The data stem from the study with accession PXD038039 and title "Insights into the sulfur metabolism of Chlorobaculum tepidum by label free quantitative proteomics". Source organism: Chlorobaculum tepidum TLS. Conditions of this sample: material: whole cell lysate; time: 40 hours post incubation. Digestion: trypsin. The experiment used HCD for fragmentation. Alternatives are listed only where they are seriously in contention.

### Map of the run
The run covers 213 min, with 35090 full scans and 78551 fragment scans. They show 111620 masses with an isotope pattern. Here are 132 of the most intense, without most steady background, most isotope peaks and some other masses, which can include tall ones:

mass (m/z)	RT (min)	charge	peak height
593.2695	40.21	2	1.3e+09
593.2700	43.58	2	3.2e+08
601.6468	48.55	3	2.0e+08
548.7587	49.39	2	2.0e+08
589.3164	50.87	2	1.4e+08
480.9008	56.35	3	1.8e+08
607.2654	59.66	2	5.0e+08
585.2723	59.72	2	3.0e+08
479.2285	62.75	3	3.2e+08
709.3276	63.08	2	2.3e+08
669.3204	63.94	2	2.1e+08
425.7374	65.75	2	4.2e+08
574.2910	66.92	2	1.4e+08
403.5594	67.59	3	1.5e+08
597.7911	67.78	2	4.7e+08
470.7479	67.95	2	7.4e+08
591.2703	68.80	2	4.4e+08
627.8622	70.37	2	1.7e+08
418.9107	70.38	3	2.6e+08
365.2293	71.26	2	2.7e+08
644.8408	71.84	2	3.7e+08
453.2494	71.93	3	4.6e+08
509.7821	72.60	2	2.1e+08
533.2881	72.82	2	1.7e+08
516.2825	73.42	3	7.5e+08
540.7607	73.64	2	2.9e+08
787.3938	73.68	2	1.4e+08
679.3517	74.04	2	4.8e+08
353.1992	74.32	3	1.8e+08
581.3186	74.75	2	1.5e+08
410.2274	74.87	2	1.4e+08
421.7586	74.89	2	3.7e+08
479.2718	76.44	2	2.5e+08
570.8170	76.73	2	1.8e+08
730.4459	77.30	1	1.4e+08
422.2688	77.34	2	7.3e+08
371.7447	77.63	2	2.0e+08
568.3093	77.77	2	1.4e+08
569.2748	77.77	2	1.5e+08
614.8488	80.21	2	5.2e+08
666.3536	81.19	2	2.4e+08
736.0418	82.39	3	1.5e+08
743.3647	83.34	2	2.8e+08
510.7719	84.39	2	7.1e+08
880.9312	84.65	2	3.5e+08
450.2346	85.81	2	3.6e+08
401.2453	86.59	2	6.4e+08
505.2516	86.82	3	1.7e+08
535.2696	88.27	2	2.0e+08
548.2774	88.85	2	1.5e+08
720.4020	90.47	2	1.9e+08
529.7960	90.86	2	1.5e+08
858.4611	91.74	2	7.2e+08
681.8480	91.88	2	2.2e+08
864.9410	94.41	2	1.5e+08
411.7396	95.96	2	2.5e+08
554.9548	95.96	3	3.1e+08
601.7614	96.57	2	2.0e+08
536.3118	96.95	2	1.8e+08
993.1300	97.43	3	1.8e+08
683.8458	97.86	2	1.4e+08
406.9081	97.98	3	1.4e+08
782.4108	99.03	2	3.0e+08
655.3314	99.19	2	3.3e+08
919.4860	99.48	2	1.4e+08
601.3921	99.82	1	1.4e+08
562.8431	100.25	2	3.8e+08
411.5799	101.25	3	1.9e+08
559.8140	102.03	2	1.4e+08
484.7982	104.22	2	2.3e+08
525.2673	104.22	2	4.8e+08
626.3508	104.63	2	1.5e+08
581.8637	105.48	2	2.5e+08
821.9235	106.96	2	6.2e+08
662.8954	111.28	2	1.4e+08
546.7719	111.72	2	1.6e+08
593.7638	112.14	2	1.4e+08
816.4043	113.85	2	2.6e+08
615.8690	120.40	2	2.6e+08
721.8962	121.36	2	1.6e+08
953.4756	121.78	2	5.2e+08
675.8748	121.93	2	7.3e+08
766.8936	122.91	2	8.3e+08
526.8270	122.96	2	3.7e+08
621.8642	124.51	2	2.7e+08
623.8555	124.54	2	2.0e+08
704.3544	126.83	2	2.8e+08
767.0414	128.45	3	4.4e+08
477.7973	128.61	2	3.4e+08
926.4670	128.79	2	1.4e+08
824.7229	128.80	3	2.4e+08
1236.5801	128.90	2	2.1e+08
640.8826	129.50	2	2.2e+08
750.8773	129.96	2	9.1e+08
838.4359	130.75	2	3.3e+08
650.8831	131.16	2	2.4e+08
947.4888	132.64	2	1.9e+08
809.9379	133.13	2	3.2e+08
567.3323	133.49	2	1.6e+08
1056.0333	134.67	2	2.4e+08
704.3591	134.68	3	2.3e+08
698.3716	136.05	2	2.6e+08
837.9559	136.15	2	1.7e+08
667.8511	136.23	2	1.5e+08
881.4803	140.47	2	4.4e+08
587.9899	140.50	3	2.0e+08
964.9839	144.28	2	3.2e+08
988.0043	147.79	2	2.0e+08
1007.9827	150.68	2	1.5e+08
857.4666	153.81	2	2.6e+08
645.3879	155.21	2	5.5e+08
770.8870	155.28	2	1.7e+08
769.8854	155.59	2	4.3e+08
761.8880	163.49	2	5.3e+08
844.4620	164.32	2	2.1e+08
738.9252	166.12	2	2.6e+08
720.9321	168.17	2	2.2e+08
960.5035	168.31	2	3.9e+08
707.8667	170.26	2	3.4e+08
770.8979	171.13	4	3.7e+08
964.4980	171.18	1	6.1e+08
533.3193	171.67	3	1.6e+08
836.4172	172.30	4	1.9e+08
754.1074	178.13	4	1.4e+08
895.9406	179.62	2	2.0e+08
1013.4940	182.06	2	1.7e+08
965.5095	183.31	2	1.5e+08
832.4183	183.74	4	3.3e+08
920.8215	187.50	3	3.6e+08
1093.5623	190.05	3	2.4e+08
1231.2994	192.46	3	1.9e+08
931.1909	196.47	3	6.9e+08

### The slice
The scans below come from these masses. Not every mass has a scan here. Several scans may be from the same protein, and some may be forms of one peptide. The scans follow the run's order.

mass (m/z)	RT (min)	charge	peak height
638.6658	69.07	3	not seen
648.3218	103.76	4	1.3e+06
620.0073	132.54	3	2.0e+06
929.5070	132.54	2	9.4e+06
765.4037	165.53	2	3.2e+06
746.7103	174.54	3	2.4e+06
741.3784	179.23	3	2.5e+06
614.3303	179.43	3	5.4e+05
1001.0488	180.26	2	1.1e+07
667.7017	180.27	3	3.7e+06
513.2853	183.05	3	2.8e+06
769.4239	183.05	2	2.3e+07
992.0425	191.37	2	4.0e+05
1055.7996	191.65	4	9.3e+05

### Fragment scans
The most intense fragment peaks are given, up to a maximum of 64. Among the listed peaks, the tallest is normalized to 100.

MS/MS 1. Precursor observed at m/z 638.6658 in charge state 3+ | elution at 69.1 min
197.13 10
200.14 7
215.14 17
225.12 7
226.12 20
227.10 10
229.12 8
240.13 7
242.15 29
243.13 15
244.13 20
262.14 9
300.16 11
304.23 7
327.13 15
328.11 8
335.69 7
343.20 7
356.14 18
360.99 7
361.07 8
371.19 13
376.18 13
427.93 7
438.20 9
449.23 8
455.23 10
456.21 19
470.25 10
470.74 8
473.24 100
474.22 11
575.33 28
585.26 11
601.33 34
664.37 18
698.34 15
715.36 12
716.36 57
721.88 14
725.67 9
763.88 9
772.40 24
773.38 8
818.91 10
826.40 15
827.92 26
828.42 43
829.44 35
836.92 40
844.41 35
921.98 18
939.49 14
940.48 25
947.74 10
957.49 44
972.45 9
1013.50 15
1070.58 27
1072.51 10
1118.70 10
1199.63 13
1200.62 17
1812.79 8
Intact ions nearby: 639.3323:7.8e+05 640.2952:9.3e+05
Assignment: AGIETDKEIQIDKPNDK
P(correct): 99%
Fragment ions:
262.14  y2
376.18  y3
473.24  y4
601.33  y5
716.36  y6
829.44  y7
1070.58  y9
1199.63  y10
664.37  y11(2+)
721.88  y12(2+)
772.40  y13(2+)
836.92  y14(2+)
921.98  y16(2+)
242.15  b3
371.19  b4
715.36  b7
844.41  b8
957.49  b9
244.13  y2-H2O
455.23  y4-H2O
456.21  y4-NH3
827.92  y14-H2O(2+)
828.42  y14-NH3(2+)
698.34  b7-NH3
826.40  b8-H2O
343.20  a4
215.14  internal IE-CO
225.12  internal IE-H2O
229.12  internal ID
243.13  internal IE
300.16  internal GIE
327.13  internal PND
474.22  internal ETDK

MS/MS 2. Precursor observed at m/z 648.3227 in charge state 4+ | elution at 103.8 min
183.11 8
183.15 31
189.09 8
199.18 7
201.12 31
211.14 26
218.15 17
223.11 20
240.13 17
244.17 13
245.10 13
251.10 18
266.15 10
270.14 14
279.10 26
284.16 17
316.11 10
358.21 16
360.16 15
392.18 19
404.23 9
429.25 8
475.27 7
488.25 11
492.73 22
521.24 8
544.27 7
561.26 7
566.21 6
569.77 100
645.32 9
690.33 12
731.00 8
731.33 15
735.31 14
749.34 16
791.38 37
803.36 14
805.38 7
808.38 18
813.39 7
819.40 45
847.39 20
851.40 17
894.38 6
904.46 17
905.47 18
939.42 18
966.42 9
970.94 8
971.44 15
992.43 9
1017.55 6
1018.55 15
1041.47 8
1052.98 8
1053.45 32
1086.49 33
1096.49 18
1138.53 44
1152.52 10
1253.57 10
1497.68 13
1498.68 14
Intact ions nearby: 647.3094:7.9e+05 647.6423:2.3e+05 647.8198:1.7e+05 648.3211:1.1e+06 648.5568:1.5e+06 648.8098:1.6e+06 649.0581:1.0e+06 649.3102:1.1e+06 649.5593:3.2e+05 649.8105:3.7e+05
Assignment: none found
Several fragments fit a peptide of similar m/z: LSTVSYGEEKPFDPGHNEEAWAK (4+, m/z 648.56): b2 201.12, y2 218.15, y3 404.23, y4 475.27, y7 847.39, y9 1041.47, y10 1138.53, y13 1497.68

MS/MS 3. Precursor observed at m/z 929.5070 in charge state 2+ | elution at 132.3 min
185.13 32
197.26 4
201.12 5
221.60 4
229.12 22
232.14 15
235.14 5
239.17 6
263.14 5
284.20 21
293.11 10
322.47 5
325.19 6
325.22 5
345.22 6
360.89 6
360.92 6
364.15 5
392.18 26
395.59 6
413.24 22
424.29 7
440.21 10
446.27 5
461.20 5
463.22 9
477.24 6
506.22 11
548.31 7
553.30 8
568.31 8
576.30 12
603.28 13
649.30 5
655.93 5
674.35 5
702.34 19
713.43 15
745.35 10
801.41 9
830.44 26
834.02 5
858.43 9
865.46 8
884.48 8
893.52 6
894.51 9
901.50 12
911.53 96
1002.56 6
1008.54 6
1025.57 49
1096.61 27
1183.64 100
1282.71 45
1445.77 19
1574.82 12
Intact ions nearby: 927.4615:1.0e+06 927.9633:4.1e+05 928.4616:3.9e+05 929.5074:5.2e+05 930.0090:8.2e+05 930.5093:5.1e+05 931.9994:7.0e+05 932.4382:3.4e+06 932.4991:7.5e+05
Assignment: AIVEYVSANPTGPLTIGR
P(correct): 99%
Fragment ions:
232.14  y2
345.22  y3
446.27  y4
713.43  y7
911.53  y9
1025.57  y10
1096.61  y11
1183.64  y12
1282.71  y13
1445.77  y14
1574.82  y15
185.13  b2
284.20  b3
413.24  b4
576.30  b5
893.52  y9-H2O
894.51  y9-NH3
1008.54  y10-NH3
548.31  a5
201.12  internal VE-CO
229.12  internal VE
235.14  internal YV-CO
263.14  internal YV
293.11  internal EY
392.18  internal VEY

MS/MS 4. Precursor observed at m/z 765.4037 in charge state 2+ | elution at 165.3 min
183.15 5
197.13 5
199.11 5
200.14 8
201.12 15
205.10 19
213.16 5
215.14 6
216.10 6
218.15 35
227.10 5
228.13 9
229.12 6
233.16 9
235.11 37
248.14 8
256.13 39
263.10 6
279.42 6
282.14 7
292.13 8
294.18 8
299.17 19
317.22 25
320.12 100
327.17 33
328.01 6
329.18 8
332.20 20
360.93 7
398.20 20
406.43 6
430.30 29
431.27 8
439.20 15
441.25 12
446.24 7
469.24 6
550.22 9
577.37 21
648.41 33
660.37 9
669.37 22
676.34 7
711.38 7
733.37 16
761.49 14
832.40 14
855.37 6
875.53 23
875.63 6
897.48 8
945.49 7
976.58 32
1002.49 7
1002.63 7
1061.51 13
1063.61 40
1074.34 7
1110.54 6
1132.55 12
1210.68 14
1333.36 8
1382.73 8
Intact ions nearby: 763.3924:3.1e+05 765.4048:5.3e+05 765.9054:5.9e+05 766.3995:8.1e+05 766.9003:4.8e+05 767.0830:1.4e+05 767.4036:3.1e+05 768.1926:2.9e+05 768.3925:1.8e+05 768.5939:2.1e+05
Assignment: FGDFSTNIAFLVAK
P(correct): 99%
Fragment ions:
218.15  y2
317.22  y3
430.30  y4
577.37  y5
648.41  y6
761.49  y7
875.53  y8
976.58  y9
1063.61  y10
1210.68  y11
1382.73  y13
205.10  b2
320.12  b3
200.14  y2-H2O
201.12  y2-NH3
292.13  a3
213.16  internal LV
216.10  internal TN
228.13  internal NI
235.11  internal FS
263.10  internal DF
299.17  internal NIA
329.18  internal TNI
332.20  internal IAF
431.27  internal AFLV
446.24  internal NIAF

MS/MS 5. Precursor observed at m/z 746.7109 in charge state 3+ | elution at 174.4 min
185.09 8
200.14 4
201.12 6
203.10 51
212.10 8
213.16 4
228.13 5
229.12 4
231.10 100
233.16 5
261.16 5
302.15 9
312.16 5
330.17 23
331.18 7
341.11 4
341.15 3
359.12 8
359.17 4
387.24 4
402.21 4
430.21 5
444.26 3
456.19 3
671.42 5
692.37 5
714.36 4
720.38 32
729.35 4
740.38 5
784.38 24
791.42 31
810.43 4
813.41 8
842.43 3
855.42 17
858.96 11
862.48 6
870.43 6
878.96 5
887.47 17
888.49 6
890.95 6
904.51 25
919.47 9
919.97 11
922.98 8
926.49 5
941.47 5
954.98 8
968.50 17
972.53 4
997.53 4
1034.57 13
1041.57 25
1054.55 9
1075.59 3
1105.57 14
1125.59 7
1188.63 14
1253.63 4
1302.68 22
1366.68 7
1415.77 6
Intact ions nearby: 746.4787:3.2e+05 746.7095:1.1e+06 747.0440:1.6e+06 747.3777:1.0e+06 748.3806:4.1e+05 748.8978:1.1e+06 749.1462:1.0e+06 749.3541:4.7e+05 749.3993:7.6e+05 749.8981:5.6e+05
Assignment: TEVAGPGFINFHLAPAFFM[Oxidation]R
P(correct): 99%
Fragment ions:
784.38  y6
855.42  y7
968.50  y8
1105.57  y9
1366.68  y11
740.38  y12(2+)
842.43  y14(2+)
890.95  y15(2+)
919.47  y16(2+)
954.98  y17(2+)
231.10  b2
330.17  b3
720.38  y6-CH4SO
791.42  y7-CH4SO
904.51  y8-CH4SO
1041.57  y9-CH4SO
1188.63  y10-CH4SO
1302.68  y11-CH4SO
1415.77  y12-CH4SO
810.43  y14-CH4SO(2+)
858.96  y15-CH4SO(2+)
922.98  y17-CH4SO(2+)
312.16  b3-H2O
203.10  a2
200.14  internal IN-CO
201.12  internal EV-CO
212.10  internal GPG
228.13  internal IN
229.12  internal EV
233.16  internal FI-CO
261.16  internal FI
302.15  internal PGF
359.17  internal GPGF
919.97  y16(2+) iso1

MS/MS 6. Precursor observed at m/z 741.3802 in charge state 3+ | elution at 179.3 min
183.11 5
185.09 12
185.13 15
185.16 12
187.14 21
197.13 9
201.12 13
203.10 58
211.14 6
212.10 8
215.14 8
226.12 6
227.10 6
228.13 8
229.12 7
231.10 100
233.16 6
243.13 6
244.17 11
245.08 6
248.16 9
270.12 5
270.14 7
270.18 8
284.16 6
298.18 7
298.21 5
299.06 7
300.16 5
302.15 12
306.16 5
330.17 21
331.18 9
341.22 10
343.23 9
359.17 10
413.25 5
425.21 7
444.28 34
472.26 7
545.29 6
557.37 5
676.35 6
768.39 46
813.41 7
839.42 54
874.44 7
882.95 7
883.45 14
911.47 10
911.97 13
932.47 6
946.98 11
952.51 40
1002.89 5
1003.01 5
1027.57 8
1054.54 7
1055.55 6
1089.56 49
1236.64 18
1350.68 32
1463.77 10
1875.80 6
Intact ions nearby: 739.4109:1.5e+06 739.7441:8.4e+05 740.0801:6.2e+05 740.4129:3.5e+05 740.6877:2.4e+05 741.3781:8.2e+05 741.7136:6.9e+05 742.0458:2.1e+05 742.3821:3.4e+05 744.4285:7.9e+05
Compared with scan 5, the neutral mass is about 15.99 Da lighter. The peaks in common include scan 5's b2 and b3. Moved by the same mass: that scan's y6 to 768.39, y7 to 839.42, y8 to 952.51, y9 to 1089.56, y11 to 1350.68.
Assignment: TEVAGPGFINFHLAPAFFMR
P(correct): 99%
Fragment ions:
306.16  y2
768.39  y6
839.42  y7
952.51  y8
1089.56  y9
545.29  y9(2+)
1236.64  y10
1350.68  y11
1463.77  y12
882.95  y15(2+)
911.47  y16(2+)
946.98  y17(2+)
231.10  b2
330.17  b3
874.44  y15-NH3(2+)
203.10  a2
185.13  internal LA
201.12  internal EV-CO
212.10  internal GPG
226.12  internal AGP
228.13  internal IN
229.12  internal EV
300.16  internal EVA
302.15  internal PGF
359.17  internal GPGF
676.35  internal PGFINF
883.45  y15(2+) iso1
911.97  y16(2+) iso1

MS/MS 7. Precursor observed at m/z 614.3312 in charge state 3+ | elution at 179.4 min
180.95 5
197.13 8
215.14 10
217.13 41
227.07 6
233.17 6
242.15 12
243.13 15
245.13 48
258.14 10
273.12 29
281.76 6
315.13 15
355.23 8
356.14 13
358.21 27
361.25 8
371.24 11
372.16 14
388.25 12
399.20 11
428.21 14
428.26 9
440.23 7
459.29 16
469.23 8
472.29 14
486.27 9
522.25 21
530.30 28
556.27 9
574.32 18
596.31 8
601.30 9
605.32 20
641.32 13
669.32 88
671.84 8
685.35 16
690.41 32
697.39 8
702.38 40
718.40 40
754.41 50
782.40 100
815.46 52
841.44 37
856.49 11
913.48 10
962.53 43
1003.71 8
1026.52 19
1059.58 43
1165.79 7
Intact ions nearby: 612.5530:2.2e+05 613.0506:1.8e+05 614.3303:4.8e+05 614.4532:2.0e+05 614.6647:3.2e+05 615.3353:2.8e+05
Assignment: M[Oxidation]RAFFLPFIQDALQK
P(correct): 99%
Fragment ions:
388.25  y3
459.29  y4
574.32  y5
702.38  y6
815.46  y7
962.53  y8
1059.58  y9
530.30  y9(2+)
522.25  b4
669.32  b5
782.40  b6
440.23  b7(2+)
1026.52  b8
258.14  y2-NH3
685.35  y6-NH3
605.32  b5-CH4SO
718.40  b6-CH4SO
641.32  a5
754.41  a6
217.13  internal PF-CO
242.15  internal IQ
245.13  internal PF
315.13  internal QDA
358.21  internal FLP
428.21  internal IQDA
486.27  internal PFIQ
601.30  internal PFIQD

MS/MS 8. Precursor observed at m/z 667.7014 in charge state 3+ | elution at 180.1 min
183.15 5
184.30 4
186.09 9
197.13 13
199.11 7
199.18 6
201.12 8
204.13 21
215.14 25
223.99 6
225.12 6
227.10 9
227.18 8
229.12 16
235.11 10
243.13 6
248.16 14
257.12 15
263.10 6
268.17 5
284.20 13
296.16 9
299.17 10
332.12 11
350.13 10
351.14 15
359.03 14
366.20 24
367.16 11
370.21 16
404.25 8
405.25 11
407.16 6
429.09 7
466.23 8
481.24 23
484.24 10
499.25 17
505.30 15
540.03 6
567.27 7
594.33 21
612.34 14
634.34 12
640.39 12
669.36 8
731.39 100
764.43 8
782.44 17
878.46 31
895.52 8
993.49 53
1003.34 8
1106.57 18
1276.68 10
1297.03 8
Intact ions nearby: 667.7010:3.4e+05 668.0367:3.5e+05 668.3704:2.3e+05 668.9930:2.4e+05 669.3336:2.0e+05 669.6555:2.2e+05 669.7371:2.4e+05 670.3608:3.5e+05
Assignment: ELAGQLIGLLDFPEGTVTK
P(correct): 99%
Fragment ions:
248.16  y2
505.30  y5
634.34  y6
731.39  y7
366.20  y7(2+)
878.46  y8
993.49  y9
1106.57  y10
1276.68  y12
243.13  b2
499.25  b5
612.34  b6
782.44  b8
895.52  b9
225.12  b2-H2O
296.16  b3-H2O
481.24  b5-H2O
594.33  b6-H2O
764.43  b8-H2O
215.14  a2
186.09  internal GQ
199.11  internal PE-CO
199.18  internal LI-CO
201.12  internal TV
227.10  internal PE
227.18  internal LI
229.12  internal LD
235.11  internal DF-CO
257.12  internal AGQ
263.10  internal DF
284.20  internal LIG
299.17  internal GQL
370.21  internal LAGQ
484.24  internal PEGTV

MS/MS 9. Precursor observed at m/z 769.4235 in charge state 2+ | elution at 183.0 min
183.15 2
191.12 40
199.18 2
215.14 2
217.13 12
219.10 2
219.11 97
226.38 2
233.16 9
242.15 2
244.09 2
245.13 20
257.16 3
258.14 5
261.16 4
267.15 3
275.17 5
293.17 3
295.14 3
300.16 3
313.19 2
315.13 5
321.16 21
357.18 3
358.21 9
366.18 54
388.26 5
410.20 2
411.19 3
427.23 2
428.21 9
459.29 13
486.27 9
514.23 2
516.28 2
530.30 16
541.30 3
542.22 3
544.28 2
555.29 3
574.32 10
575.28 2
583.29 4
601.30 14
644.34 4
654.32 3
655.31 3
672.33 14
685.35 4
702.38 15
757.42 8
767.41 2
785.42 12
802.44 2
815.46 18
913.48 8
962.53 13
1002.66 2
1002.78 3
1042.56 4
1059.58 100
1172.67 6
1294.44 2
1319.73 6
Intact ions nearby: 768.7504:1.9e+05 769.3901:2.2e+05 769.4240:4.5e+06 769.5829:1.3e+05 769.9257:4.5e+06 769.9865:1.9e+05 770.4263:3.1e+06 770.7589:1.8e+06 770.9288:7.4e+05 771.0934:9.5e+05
Compared with scan 7, the neutral mass is about 303.14 Da lighter. Recurring here: scan 7's y3, y4, y5, y6, y7, y8, y9 and y9(2+). Moved by the same mass: that scan's b4 to 219.11 (b2 here), b5 to 366.18 (b3 here).
Assignment: AFFLPFIQDALQK
P(correct): 99%
Fragment ions:
275.17  y2
388.26  y3
459.29  y4
574.32  y5
702.38  y6
815.46  y7
962.53  y8
1059.58  y9
530.30  y9(2+)
1172.67  y10
1319.73  y11
219.11  b2
366.18  b3
257.16  y2-H2O
258.14  y2-NH3
685.35  y6-NH3
1042.56  y9-NH3
191.12  a2
217.13  internal PF-CO
233.16  internal FL-CO
242.15  internal IQ
244.09  internal QD
245.13  internal PF
261.16  internal FL
267.15  internal FF-CO
295.14  internal FF
300.16  internal DAL
313.19  internal ALQ
315.13  internal QDA
357.18  internal IQD
358.21  internal FLP
428.21  internal IQDA
486.27  internal PFIQ
601.30  internal PFIQD
672.33  internal PFIQDA

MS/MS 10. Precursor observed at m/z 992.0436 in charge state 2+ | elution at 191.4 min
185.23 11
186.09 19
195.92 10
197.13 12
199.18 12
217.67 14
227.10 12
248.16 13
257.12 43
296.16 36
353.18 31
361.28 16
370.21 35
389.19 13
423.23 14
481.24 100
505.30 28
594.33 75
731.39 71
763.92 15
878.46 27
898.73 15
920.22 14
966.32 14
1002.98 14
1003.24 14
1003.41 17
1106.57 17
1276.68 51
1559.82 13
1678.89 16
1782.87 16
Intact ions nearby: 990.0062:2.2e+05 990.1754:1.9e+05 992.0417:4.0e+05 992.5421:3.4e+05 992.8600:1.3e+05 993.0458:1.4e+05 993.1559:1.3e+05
Compared with scan 8, the neutral mass is about 18.01 Da lighter. The peaks in common include scan 8's y2, y5, y7, y8, y10 and y12. Shifted by that mass: scan 8's b5 to 481.24, b6 to 594.33.
Assignment: [Glu->pyro-Glu]-ELAGQLIGLLDFPEGTVTK
P(correct): 75%
Fragment ions:
248.16  y2
505.30  y5
731.39  y7
878.46  y8
1106.57  y10
1276.68  y12
296.16  b3
353.18  b4
481.24  b5
594.33  b6
197.13  a2
186.09  internal GQ
227.10  internal PE
257.12  internal AGQ
370.21  internal LAGQ

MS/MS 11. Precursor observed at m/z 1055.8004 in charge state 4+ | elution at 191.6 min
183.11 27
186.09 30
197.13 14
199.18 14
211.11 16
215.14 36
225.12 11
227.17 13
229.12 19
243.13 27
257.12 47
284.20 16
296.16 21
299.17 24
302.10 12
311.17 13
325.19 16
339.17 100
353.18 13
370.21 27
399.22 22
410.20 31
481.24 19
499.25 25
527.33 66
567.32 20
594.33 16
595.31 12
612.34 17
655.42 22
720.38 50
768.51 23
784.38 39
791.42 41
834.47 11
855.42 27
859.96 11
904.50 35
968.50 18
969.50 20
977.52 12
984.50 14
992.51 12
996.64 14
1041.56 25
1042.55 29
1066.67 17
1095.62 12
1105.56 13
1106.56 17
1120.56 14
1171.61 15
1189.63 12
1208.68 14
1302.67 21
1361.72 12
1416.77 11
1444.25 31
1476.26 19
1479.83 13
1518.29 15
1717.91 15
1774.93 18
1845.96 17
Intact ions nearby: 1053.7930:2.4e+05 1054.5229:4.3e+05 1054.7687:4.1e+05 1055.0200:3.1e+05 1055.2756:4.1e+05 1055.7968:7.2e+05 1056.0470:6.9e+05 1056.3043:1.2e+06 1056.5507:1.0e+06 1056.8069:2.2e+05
Compared with scan 5, the neutral mass is about 1982.06 Da heavier. Shared peaks include scan 5's y6, y7, y8 and y9.
Assignment: ELAGQLIGLLDFPEGTVTKTEVAGPGFINFHLAPAFFM[Oxidation]R
P(correct): 60%
Fragment ions:
784.38  y6
855.42  y7
968.50  y8
1105.56  y9
243.13  b2
499.25  b5
612.34  b6
720.38  y6-CH4SO
791.42  y7-CH4SO
904.50  y8-CH4SO
1041.56  y9-CH4SO
1302.67  y11-CH4SO
225.12  b2-H2O
296.16  b3-H2O
353.18  b4-H2O
481.24  b5-H2O
594.33  b6-H2O
595.31  b6-NH3
215.14  a2
257.12  internal AGQ
284.20  internal LIG
299.17  internal GQL
325.19  internal VAGP
370.21  internal LAGQ
399.22  internal GLLD
969.50  y8 iso1
1106.56  y9 iso1

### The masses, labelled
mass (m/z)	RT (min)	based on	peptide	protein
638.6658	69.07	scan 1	AGIETDKEIQIDKPNDK	argS
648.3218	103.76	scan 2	no label	-
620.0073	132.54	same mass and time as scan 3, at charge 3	AIVEYVSANPTGPLTIGR	argS
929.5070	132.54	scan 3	AIVEYVSANPTGPLTIGR	argS
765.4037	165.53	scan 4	FGDFSTNIAFLVAK	argS
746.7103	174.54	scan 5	TEVAGPGFINFHLAPAFFM[Oxidation]R	argS
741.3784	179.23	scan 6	TEVAGPGFINFHLAPAFFMR	argS
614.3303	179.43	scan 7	M[Oxidation]RAFFLPFIQDALQK	argS
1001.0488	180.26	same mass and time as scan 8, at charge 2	ELAGQLIGLLDFPEGTVTK	argS
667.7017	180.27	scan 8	ELAGQLIGLLDFPEGTVTK	argS
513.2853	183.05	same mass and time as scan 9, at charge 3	AFFLPFIQDALQK	argS
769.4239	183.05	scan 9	AFFLPFIQDALQK	argS
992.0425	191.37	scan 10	[Glu->pyro-Glu]-ELAGQLIGLLDFPEGTVTK (uncertain)	argS, if the peptide is right
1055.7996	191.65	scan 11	ELAGQLIGLLDFPEGTVTKTEVAGPGFINFHLAPAFFM[Oxidation]R (uncertain)	argS, if the peptide is right

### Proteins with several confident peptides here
- Scans 1, 3, 4, 5, 6, 7, 8 and 9: 7 peptides of Arginine--tRNA ligase (argS, Q8KGF3). These scans cover residues 1-32, 34-47, 55-93 and 116-133 of its 551 residues. Scans 10 and 11 may belong here too.